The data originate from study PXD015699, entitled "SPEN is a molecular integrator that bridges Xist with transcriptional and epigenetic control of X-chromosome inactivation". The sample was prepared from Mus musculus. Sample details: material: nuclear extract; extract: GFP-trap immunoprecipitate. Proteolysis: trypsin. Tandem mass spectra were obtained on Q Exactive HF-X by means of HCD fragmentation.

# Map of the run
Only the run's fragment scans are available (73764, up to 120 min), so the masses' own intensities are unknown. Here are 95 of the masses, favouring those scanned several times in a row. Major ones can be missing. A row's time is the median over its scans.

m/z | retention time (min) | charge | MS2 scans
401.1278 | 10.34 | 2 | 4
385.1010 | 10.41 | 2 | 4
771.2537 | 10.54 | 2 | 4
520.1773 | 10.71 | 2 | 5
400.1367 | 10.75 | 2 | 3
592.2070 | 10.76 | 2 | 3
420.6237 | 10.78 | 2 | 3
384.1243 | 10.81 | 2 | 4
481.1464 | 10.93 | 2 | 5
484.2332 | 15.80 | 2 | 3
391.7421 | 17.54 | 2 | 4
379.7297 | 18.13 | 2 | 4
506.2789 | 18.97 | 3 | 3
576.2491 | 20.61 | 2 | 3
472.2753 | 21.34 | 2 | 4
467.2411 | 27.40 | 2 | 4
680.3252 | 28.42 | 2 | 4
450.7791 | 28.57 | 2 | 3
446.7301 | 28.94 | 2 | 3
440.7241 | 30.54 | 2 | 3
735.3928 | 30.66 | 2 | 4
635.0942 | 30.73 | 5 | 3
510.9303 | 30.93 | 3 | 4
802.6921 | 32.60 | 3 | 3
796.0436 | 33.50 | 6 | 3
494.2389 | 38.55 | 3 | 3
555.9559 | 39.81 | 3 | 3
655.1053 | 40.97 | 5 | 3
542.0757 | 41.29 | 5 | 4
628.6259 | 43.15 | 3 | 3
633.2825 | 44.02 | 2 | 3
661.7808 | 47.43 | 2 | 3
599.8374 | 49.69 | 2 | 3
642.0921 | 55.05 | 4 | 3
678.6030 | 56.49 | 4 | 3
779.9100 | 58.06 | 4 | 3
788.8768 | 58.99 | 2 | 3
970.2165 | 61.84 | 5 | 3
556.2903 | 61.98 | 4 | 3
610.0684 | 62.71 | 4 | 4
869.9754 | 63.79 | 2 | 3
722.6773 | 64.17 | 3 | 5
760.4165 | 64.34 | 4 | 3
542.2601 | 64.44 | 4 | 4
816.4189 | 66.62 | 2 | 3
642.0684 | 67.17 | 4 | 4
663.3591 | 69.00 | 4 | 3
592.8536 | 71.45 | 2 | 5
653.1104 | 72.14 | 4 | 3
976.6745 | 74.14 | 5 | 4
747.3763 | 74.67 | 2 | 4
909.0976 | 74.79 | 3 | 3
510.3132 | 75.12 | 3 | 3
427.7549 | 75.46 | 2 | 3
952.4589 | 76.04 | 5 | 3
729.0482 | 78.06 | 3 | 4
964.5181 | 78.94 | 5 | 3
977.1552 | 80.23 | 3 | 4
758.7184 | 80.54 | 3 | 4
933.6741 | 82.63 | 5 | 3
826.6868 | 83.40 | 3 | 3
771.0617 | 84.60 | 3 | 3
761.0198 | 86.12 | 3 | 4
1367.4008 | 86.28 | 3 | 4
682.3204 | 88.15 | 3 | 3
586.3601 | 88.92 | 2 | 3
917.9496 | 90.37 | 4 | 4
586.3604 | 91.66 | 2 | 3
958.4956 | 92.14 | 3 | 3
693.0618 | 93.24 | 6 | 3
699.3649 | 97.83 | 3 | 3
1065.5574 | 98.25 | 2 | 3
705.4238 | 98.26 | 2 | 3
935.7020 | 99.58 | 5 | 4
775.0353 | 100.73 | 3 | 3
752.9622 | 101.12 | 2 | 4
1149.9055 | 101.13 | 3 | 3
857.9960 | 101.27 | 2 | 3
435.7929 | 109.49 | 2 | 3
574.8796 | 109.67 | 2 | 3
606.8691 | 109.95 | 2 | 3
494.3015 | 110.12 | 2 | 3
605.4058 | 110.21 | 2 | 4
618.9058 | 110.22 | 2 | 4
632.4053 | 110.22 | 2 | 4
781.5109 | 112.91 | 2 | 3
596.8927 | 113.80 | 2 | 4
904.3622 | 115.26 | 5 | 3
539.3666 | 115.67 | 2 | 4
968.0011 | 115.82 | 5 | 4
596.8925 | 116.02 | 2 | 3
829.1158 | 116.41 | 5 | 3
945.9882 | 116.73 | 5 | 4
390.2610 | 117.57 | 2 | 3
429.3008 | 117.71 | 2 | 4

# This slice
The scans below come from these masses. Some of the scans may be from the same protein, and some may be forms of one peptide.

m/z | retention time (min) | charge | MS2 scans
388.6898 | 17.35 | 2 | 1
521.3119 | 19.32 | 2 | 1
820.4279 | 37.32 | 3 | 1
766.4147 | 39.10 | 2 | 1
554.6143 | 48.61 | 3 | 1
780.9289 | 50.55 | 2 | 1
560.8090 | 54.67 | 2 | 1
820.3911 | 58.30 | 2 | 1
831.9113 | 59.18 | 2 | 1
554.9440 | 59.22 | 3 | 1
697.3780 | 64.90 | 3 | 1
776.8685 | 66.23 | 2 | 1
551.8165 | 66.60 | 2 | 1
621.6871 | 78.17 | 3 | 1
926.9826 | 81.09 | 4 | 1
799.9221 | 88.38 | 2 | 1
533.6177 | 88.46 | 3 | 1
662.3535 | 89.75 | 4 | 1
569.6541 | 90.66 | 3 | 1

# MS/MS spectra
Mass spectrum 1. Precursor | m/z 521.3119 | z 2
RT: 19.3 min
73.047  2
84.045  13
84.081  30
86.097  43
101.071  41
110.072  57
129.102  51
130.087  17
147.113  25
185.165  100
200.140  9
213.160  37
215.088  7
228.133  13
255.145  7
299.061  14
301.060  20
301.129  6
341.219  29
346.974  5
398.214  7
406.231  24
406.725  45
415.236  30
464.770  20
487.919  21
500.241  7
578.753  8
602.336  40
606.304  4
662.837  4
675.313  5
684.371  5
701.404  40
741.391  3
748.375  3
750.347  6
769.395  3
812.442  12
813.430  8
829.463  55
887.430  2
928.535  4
Interpretation: LVQVNGQRK (very high, 99%)
Source protein: Dead end protein homolog 1 (Dnd1, Q6VY05)
Peak assignments:
84.045 imm(Q-NH3)
84.081 imm(K-NH3)
86.097 imm(L/I)
101.071 imm(Q)
129.102 y1-H2O+
130.087 y1-NH3+
147.113 y1+
185.165 a2+
200.140 internal VQ-CO
213.160 b2+
228.133 internal VQ
341.219 b3+
406.725 y7-NH3++
415.236 y7++
464.770 y8++
602.336 y5+
701.404 y6+
812.442 y7-NH3+
829.463 y7+
928.535 y8+

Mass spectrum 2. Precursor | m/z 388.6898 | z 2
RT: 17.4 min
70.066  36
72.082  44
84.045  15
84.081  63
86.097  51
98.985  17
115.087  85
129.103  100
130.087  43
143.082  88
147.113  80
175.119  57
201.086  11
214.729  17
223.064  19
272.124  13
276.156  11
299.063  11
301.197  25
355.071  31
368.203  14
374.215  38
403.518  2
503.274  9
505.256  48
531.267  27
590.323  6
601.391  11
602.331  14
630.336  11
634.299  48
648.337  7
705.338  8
Interpretation: AAEMAQR (very high, 99%)
Source protein: E3 ubiquitin-protein ligase SHPRH (Shprh, Q7TPQ3)
Peak assignments:
84.045 imm(E-H2O)
115.087 a2+
143.082 b2+
175.119 y1+
272.124 b3+
374.215 y3+
505.256 y4+
634.299 y5+
705.338 y6+

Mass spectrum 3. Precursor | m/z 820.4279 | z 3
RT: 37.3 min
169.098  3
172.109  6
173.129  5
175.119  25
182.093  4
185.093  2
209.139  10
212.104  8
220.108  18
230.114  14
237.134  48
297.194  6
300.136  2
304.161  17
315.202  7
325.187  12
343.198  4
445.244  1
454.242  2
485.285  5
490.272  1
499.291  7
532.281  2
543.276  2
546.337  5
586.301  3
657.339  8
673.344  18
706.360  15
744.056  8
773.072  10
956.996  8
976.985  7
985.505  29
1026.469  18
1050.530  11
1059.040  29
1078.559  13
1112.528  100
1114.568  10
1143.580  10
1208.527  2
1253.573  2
Interpretation: AASIFGGAKPVDTAAREREVEER (high, 90%)
Source protein: Eukaryotic translation initiation factor 4B (Eif4b, Q8BGD9)
Peak assignments:
175.119 y1+
212.104 b3-H2O+
230.114 b3+
297.194 internal AKP
304.161 y2+
315.202 a4+
325.187 b4-H2O+
343.198 b4+
586.301 b7-H2O+
657.339 b8-H2O+
673.344 y11++
744.056 y20+++
773.072 y21+++
956.996 y17++
976.985 y18-NH3++
985.505 y18++
1050.530 y19-NH3++
1059.040 y19++
1078.559 b21++

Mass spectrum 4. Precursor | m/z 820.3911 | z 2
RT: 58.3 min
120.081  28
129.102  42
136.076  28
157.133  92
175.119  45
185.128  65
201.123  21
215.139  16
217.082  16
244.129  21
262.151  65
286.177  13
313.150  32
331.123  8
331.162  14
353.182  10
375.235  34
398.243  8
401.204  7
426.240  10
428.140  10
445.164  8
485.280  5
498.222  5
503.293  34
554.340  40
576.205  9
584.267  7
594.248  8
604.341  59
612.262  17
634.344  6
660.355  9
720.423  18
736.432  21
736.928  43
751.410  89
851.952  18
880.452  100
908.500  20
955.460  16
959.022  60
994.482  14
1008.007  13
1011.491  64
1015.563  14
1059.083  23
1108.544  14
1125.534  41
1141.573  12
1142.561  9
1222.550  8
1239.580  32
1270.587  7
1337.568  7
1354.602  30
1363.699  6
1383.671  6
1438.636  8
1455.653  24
Interpretation: ALTDNNMEFTQISR (very high, 99%)
Source protein: E3 ubiquitin-protein ligase SHPRH (Shprh, Q7TPQ3)
Peak assignments:
120.081 imm(F)
157.133 a2+
175.119 y1+
185.128 b2+
201.123 internal IS
215.139 internal LT
217.082 internal TD
262.151 y2+
286.177 b3+
331.123 internal TDN
375.235 y3+
401.204 b4+
445.164 internal TDNN
485.280 y4-H2O+
498.222 b5-NH3+
503.293 y4+
604.341 y5+
612.262 b6-NH3+
751.410 y6+
880.452 y7+
1011.491 y8+
1125.534 y9+
1222.550 y10-NH3+
1239.580 y10+
1337.568 y11-NH3+
1354.602 y11+
1438.636 y12-NH3+
1455.653 y12+

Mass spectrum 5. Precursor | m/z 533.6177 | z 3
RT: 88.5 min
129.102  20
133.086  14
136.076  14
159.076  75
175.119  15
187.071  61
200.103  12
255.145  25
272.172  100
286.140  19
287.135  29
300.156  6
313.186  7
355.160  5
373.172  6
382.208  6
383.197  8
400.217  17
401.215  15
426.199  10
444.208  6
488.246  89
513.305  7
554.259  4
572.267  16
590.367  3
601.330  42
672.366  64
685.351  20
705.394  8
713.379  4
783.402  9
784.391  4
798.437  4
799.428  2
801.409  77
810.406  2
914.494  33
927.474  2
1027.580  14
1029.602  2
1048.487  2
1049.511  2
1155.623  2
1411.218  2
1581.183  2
Interpretation: DAVSAQLLEALSEPR (very high, 99%)
Source protein: Dead end protein homolog 1 (Dnd1, Q6VY05)
Peak assignments:
159.076 a2+
175.119 y1+
187.071 b2+
200.103 internal AQ
255.145 y2-NH3+
272.172 y2+
286.140 b3+
287.135 internal SAQ
313.186 internal AQL
355.160 b4-H2O+
373.172 b4+
400.217 internal SAQL
401.215 y3+
426.199 b5-H2O+
444.208 b5+
488.246 y4+
554.259 b6-H2O+
572.267 b6+
601.330 y5+
672.366 y6+
685.351 b7+
783.402 y7-H2O+
798.437 b8+
801.409 y7+
914.494 y8+
927.474 b9+
1027.580 y9+

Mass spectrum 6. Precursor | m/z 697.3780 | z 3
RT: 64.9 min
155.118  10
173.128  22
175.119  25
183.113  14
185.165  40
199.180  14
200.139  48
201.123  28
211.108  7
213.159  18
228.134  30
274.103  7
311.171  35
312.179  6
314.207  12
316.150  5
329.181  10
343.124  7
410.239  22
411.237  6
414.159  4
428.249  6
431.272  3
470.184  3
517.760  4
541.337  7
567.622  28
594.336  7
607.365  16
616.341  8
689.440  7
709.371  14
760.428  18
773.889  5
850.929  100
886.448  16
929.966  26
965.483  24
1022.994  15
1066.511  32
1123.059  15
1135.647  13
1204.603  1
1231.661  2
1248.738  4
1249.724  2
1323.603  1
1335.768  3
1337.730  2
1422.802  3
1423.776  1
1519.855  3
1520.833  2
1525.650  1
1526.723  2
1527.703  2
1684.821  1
Interpretation: LVEDNPSSLSLVEIYKQR (very high, 99%)
Source protein: Transformation/transcription domain-associated protein (Trrap, A0A1D5RLL4)
Peak assignments:
175.119 y1+
185.165 a2+
213.159 b2+
314.207 a3+
431.272 y3+
594.336 y4+
760.428 y13++
1135.647 y9+
1248.738 y10+
1335.768 y11+
1422.802 y12+
1519.855 y13+
Likely interfering peptide: NLTVILSDASAPGEGEHKIMDYIRR [z=4] - b2+ 228.134, b3+ 329.181, b4+ 428.249, b5+ 541.337, y4+ 607.365

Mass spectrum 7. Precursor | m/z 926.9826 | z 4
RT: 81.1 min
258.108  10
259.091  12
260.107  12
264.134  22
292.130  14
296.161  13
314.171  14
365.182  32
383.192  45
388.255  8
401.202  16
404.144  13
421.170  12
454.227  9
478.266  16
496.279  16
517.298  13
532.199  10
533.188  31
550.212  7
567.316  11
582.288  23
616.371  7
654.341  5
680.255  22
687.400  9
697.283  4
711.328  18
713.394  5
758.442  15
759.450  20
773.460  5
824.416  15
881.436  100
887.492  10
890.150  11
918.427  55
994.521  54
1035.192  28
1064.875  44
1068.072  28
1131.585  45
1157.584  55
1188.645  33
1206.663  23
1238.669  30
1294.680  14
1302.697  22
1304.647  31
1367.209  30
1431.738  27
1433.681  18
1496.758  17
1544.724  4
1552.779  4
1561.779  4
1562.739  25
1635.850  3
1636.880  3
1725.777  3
Interpretation: EALSLAQMQEQTLQLEQQSKLKEYEAAVEQLK (high, 90%)
Source protein: ATPase family AAA domain-containing protein 3A (Atad3a, Q925I1)
Peak assignments:
296.161 b3-H2O+
314.171 b3+
383.192 b4-H2O+
388.255 y3+
401.202 b4+
496.279 b5-H2O+
517.298 y4+
567.316 b6-H2O+
616.371 y5+
654.341 y11++
687.400 y6+
713.394 b7+
758.442 y7+
887.492 y8+
1131.585 y19++
1238.669 y21++
1302.697 y22++
1367.209 y23++
1496.758 y25++
Likely interfering peptide: QYEEFYIGLEGSFGSK [z=2] - b2+ 292.130, b3+ 421.170, b4+ 550.212, y6+ 582.288, b5+ 697.283, y7+ 711.328, y8+ 824.416, y9+ 881.436, y10+ 994.521, y11+ 1157.584, y12+ 1304.647, y14+ 1562.739

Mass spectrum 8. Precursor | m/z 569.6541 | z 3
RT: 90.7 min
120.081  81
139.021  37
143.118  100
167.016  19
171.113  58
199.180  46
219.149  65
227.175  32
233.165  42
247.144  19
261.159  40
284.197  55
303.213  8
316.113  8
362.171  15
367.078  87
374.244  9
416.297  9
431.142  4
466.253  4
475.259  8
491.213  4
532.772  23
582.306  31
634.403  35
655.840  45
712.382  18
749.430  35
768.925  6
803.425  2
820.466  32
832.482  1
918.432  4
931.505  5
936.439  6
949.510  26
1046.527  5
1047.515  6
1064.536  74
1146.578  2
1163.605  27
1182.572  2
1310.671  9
Interpretation: GLLLFVDEADAFLRK (very high, 99%)
Source protein: ATPase family AAA domain-containing protein 3A (Atad3a, Q925I1)
Peak assignments:
120.081 imm(F)
143.118 a2+
171.113 b2+
199.180 internal LL-CO
219.149 internal FV-CO
227.175 internal LL
233.165 internal LF-CO
247.144 internal FV
261.159 internal LF
284.197 b3+
303.213 y2+
316.113 internal DEA
362.171 internal FVD
374.244 internal LLF
416.297 y3+
431.142 internal DEAD
466.253 y8-H2O++
475.259 y8++
491.213 internal FVDE
532.772 y9++
582.306 y10++
634.403 y5+
655.840 y11++
712.382 y12++
749.430 y6+
768.925 y13++
820.466 y7+
931.505 y8-H2O+
949.510 y8+
1046.527 y9-H2O+
1047.515 y9-NH3+
1064.536 y9+
1146.578 y10-NH3+
1163.605 y10+
1310.671 y11+

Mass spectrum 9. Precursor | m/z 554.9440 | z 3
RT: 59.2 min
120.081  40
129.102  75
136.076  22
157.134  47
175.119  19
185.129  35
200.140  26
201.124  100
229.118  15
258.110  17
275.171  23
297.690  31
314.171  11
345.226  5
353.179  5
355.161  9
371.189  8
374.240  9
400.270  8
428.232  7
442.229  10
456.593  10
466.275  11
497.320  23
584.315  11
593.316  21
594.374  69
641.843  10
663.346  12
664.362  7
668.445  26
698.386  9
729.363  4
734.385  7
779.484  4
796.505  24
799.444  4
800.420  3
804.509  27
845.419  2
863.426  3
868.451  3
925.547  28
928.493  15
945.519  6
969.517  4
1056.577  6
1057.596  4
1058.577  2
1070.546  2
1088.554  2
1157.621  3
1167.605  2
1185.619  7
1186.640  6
Interpretation: TSLWSPGAEAGTMVKQ (high, 90%)
Source protein: Dead end protein homolog 1 (Dnd1, Q6VY05)
Peak assignments:
275.171 y2+
374.240 y3+
663.346 y6+
729.363 b7+
734.385 y7+
845.419 y8-H2O+
863.426 y8+
1070.546 y11-H2O+
1088.554 y11+
Likely interfering peptide: ALEQLPLAVR [z=2] - y1+ 175.119, b2+ 185.129, b3+ 314.171, y3+ 345.226, b4+ 442.229, y6+ 668.445, y7+ 796.505, y8+ 925.547

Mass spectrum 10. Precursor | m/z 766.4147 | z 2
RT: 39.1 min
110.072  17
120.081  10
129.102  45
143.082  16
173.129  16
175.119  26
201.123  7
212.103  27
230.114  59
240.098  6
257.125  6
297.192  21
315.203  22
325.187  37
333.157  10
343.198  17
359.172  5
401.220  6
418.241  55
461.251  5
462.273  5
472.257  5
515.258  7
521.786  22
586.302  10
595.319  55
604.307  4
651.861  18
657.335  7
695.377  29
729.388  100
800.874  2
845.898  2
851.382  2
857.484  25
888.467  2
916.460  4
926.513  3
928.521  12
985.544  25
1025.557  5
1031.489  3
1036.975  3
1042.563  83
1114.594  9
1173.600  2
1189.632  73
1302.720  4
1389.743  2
Relative to scan 3, the neutral mass is about 927.45 Da lighter. Recurring here: that scan's b3+, b4+ and y1+. Moved by the same mass, divided by the ion's charge: scan 3's y18++ to 521.786 (y11++ here), y19++ to 595.319 (y12++ here).
Interpretation: AASIFGGAKPVDTAAR (very high, 99%)
Source protein: Eukaryotic translation initiation factor 4B (Eif4b, Q8BGD9)
Peak assignments:
120.081 imm(F)
143.082 b2+
173.129 internal SI-CO
175.119 y1+
201.123 internal SI
212.103 b3-H2O+
230.114 b3+
297.192 internal AKP
315.203 a4+
325.187 b4-H2O+
333.157 internal FGGA
343.198 b4+
418.241 y4+
472.257 b5-H2O+
515.258 y5-H2O+
521.786 y11++
586.302 b7-H2O+
595.319 y12++
604.307 b7+
651.861 y13++
657.335 b8-H2O+
695.377 y14++
729.388 y7+
857.484 y8+
928.521 y9+
985.544 y10+
1042.563 y11+
1114.594 b12+
1189.632 y12+
1302.720 y13+
1389.743 y14+

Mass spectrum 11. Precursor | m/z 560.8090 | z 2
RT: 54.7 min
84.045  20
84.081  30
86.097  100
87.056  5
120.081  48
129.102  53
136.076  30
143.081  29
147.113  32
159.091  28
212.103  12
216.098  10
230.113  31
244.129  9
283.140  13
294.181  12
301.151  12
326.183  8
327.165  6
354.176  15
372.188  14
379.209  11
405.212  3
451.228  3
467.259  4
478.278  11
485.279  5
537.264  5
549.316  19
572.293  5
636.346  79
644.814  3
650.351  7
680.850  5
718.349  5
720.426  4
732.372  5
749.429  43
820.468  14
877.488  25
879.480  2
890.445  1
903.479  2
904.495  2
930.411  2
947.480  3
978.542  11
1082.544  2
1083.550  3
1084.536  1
Interpretation: AATGAISAVFGR (very high, 99%)
Source protein: Transformation/transcription domain-associated protein (Trrap, A0A1D5RLL4)
Peak assignments:
86.097 imm(L/I)
120.081 imm(F)
143.081 b2+
212.103 internal ATG-H2O
230.113 internal ATG
244.129 b3+
283.140 b4-H2O+
301.151 b4+
354.176 b5-H2O+
372.188 b5+
379.209 y3+
405.212 internal SAVF
467.259 b6-H2O+
478.278 y4+
485.279 b6+
549.316 y5+
636.346 y6+
749.429 y7+
820.468 y8+
877.488 y9+
978.542 y10+

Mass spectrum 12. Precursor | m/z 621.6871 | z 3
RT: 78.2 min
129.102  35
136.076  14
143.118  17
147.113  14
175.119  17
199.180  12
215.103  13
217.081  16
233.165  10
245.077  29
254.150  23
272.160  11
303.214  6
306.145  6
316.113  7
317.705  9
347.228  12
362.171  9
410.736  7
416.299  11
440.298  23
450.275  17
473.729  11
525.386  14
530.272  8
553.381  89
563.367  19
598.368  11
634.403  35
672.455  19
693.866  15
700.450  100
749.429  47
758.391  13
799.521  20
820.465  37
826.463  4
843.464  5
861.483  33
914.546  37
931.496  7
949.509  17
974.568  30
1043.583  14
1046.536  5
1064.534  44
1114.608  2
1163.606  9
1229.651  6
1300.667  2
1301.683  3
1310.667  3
Relative to scan 8, this peptide measures about 156.10 Da heavier. The peaks in common include scan 8's y3+, y5+, y6+, y7+, y8+, y9+, y10+ and y11+. Shifted by that mass: that scan's b3+ to 440.298 (b4+ here).
Interpretation: RGLLLFVDEADAFLRK (very high, 99%)
Source protein: ATPase family AAA domain-containing protein 3A (Atad3a, Q925I1)
Peak assignments:
129.102 y1-H2O+
147.113 y1+
215.103 internal VD
217.081 internal DE-CO
245.077 internal DE
303.214 y2+
316.113 internal DEA
317.705 y5++
362.171 internal FVD
410.736 y7++
416.299 y3+
440.298 b4+
525.386 a5+
553.381 b5+
563.367 y4+
634.403 y5+
672.455 a6+
700.450 b6+
749.429 y6+
799.521 b7+
820.465 y7+
914.546 b8+
931.496 y8-H2O+
949.509 y8+
1043.583 b9+
1064.534 y9+
1163.606 y10+
1229.651 b11+
1310.667 y11+

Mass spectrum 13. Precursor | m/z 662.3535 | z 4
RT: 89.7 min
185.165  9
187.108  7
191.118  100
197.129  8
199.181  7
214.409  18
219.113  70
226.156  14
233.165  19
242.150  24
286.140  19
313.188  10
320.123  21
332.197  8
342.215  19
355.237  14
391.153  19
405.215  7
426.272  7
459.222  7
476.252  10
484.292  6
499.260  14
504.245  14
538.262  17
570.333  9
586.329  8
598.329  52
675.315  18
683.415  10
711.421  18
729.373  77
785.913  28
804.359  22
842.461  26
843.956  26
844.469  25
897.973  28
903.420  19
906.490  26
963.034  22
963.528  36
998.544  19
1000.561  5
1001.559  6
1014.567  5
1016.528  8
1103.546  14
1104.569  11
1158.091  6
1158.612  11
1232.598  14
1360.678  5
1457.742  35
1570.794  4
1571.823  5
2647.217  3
Interpretation: AFLGDFALQLLPKESLVEHFSER (very high, 99%)
Source protein: E3 ubiquitin-protein ligase SHPRH (Shprh, Q7TPQ3)
Peak assignments:
191.118 a2+
219.113 b2+
226.156 internal PK
242.150 internal LQ
286.140 internal LGD
313.188 internal ALQ
320.123 internal GDF
332.197 b3+
426.272 internal ALQL
476.252 a5+
504.245 b5+
538.262 y4+
675.315 y5+
729.373 y12++
785.913 y13++
804.359 y6+
842.461 y14++
897.973 y15-NH3++
903.420 y7+
906.490 y15++
963.034 y16++
963.528 y16++ M+1
998.544 y17++
1016.528 y8+
1103.546 y9+
1158.091 y20++
1232.598 y10+
1360.678 y11+
1457.742 y12+
1570.794 y13+

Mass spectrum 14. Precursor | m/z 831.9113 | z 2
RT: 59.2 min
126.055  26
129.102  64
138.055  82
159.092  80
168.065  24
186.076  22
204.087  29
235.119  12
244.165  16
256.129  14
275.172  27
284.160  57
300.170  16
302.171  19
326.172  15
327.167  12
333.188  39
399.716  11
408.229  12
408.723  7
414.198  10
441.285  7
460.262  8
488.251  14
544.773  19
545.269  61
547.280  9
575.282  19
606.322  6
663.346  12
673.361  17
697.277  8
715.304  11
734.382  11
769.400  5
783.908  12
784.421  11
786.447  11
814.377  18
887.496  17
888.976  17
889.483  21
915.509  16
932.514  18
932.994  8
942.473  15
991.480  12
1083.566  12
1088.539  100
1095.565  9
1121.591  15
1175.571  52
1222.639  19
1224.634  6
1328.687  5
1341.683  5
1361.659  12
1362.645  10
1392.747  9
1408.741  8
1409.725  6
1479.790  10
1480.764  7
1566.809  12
Same neutral mass as scan 9, at another charge and at about the same time. The peaks in common include scan 9's y2+, y6+, y7+ and y11+.
Interpretation: TSLWSPGAEAGTMVKQ (very high, 99%)
Source protein: Dead end protein homolog 1 (Dnd1, Q6VY05)
Peak assignments:
159.092 imm(W)
275.172 y2+
284.160 b3-H2O+
302.171 b3+
488.251 b4+
544.773 y11++
575.282 b5+
606.322 y5+
663.346 y6+
734.382 y7+
991.480 y10+
1088.539 y11+
1175.571 y12+
1361.659 y13+

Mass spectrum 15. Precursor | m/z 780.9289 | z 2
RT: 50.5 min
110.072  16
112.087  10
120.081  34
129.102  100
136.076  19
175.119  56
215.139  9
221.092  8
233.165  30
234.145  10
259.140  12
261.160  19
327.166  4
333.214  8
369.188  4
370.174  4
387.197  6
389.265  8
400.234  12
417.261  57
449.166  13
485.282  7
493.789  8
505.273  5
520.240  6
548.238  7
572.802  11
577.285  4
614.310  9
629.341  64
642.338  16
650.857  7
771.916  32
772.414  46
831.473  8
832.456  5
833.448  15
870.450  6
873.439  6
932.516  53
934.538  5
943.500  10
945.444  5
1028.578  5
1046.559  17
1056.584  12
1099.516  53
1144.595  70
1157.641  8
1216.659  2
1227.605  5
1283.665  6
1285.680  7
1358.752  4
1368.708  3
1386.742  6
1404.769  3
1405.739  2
Interpretation: FLRPDVSQLTQTR (very high, 99%)
Source protein: Dead end protein homolog 1 (Dnd1, Q6VY05)
Peak assignments:
112.087 imm(R-NH3)
120.081 imm(F)
175.119 y1+
215.139 internal LT
233.165 a2+
259.140 y2-NH3+
261.160 b2+
369.188 internal RPD
387.197 y3-NH3+
389.265 a3+
400.234 b3-NH3+
417.261 b3+
505.273 y4+
572.802 y10++
629.341 b5+
642.338 y11-NH3++
650.857 y11++
771.916 precursor-H2O++
772.414 precursor-NH3++
833.448 y7+
932.516 y8+
943.500 b8+
1056.584 b9+
1144.595 y10+
1157.641 b10+
1283.665 y11-NH3+
1285.680 b11+
1358.752 a12+
1386.742 b12+

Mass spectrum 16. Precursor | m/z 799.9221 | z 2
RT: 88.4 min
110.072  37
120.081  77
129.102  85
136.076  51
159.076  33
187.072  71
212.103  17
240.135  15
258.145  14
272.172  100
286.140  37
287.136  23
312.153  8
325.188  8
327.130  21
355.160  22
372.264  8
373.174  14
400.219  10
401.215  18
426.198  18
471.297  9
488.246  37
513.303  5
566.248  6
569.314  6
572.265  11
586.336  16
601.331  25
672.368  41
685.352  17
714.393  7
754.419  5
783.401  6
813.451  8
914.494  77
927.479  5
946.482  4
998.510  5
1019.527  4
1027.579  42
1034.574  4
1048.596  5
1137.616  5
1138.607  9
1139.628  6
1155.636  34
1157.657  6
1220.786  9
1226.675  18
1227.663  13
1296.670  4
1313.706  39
Same neutral mass as scan 5, in a different charge state and at about the same time. Shared peaks include scan 5's b9+, y2+, y3+, y4+, y5+, y6+, y8+ and y9+.
Interpretation: DAVSAQLLEALSEPR (very high, 99%)
Source protein: Dead end protein homolog 1 (Dnd1, Q6VY05)
Peak assignments:
159.076 a2+
187.072 b2+
258.145 a3+
272.172 y2+
286.140 b3+
287.136 internal SAQ
355.160 b4-H2O+
373.174 b4+
400.219 internal SAQL
401.215 y3+
426.198 b5-H2O+
488.246 y4+
569.314 y10-H2O++
572.265 b6+
601.331 y5+
672.368 y6+
685.352 b7+
783.401 y7-H2O+
914.494 y8+
927.479 b9+
998.510 b10+
1027.579 y9+
1138.607 y10-NH3+
1155.636 y10+
1226.675 y11+
1296.670 y12-NH3+
1313.706 y12+

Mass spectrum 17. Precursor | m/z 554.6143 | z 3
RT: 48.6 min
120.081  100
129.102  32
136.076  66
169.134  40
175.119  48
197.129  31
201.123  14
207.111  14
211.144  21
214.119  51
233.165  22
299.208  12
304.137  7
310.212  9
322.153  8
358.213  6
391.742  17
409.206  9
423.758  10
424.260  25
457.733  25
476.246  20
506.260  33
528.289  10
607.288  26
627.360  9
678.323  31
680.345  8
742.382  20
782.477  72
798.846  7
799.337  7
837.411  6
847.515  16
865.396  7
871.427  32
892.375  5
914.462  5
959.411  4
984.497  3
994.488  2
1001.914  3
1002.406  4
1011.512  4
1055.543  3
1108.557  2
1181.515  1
Interpretation: NRVSAVDELAMATER (very high, 99%)
Source protein: E3 ubiquitin-protein ligase SHPRH (Shprh, Q7TPQ3)
Peak assignments:
175.119 y1+
476.246 y4+
528.289 b5+
607.288 y5+
627.360 b6+
678.323 y6+
742.382 b7+
871.427 b8+
1055.543 b10+

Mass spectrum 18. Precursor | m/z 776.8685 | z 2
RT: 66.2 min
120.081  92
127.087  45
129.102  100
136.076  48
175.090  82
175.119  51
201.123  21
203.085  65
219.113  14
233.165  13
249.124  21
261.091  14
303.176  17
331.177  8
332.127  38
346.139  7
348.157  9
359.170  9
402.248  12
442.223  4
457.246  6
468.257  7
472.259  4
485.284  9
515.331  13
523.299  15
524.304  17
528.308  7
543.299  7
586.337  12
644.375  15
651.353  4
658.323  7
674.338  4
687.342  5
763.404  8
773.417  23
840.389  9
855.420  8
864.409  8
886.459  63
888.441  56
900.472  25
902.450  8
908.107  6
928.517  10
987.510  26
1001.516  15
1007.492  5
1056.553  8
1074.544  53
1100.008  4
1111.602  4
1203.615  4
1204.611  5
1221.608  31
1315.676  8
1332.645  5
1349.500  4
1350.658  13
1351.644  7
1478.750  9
Interpretation: AMEFSVDEELVQR (very high, 99%)
Source protein: E3 ubiquitin-protein ligase SHPRH (Shprh, Q7TPQ3)
Peak assignments:
120.081 imm(F)
175.090 a2+
175.119 y1+
203.085 b2+
261.091 internal ME
303.176 y2+
332.127 b3+
402.248 y3+
515.331 y4+
644.375 y5+
773.417 y6+
888.441 y7+
987.510 y8+
1074.544 y9+
1203.615 y10-H2O+
1221.608 y10+
1332.645 y11-H2O+
1350.658 y11+

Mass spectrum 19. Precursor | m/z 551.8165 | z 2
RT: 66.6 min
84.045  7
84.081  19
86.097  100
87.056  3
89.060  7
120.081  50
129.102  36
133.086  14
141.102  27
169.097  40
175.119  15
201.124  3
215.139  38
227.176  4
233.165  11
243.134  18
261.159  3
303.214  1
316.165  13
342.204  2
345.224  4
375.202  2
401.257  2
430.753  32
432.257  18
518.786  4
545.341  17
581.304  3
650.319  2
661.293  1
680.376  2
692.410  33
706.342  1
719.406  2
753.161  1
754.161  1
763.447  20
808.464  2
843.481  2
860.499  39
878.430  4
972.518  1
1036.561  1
Interpretation: LEPAFLSGLR (very high, 99%)
Source protein: Transformation/transcription domain-associated protein (Trrap, A0A1D5RLL4)
Peak assignments:
84.045 imm(E-H2O)
86.097 imm(L/I)
120.081 imm(F)
141.102 internal PA-CO
169.097 internal PA
175.119 y1+
201.124 internal LS
215.139 a2+
233.165 internal FL-CO
243.134 b2+
261.159 internal FL
316.165 internal PAF
345.224 y3+
430.753 y8++
432.257 y4+
545.341 y5+
692.410 y6+
763.447 y7+
843.481 y8-NH3+
860.499 y8+
972.518 y9-NH3+

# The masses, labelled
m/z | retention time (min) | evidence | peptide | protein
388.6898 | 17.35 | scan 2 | AAEMAQR | Shprh
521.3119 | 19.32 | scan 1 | LVQVNGQRK | Dnd1
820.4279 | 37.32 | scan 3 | AASIFGGAKPVDTAAREREVEER | Eif4b
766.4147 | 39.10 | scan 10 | AASIFGGAKPVDTAAR | Eif4b
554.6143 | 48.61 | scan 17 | NRVSAVDELAMATER | Shprh
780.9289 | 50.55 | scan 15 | FLRPDVSQLTQTR | Dnd1
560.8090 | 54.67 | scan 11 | AATGAISAVFGR | Trrap
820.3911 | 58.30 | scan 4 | ALTDNNMEFTQISR | Shprh
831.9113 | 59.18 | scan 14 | TSLWSPGAEAGTMVKQ | Dnd1
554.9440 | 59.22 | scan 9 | TSLWSPGAEAGTMVKQ | Dnd1
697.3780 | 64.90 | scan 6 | LVEDNPSSLSLVEIYKQR | Trrap
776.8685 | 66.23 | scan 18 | AMEFSVDEELVQR | Shprh
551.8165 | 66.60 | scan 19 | LEPAFLSGLR | Trrap
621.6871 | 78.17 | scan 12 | RGLLLFVDEADAFLRK | Atad3a
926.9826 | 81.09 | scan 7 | EALSLAQMQEQTLQLEQQSKLKEYEAAVEQLK | Atad3a
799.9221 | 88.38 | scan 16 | DAVSAQLLEALSEPR | Dnd1
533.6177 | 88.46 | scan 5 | DAVSAQLLEALSEPR | Dnd1
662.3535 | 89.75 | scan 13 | AFLGDFALQLLPKESLVEHFSER | Shprh
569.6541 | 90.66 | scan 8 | GLLLFVDEADAFLRK | Atad3a

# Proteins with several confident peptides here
- Scans 1, 5, 9, 14, 15 and 16: 4 peptides of Dead end protein homolog 1 (Dnd1, Q6VY05). These scans cover residues 33-41, 235-247 and 322-352 of its 352 residues.
- Scans 2, 4, 13, 17 and 18: 5 peptides of E3 ubiquitin-protein ligase SHPRH (Shprh, Q7TPQ3). These scans cover residues 106-128, 822-828, 1140-1152, 1338-1352 and 1538-1551 of its 1674 residues.
- Scans 3 and 10: 2 peptides of Eukaryotic translation initiation factor 4B (Eif4b, Q8BGD9). These scans cover residues 357-379 of its 611 residues.
- Scans 6, 11 and 19: 3 peptides of Transformation/transcription domain-associated protein (Trrap, A0A1D5RLL4). These scans cover residues 2062-2073, 2439-2448 and 3583-3600 of its 3859 residues.
- Scans 7, 8 and 12: 3 peptides of ATPase family AAA domain-containing protein 3A (Atad3a, Q925I1). These scans cover residues 72-103 and 403-418 of its 591 residues.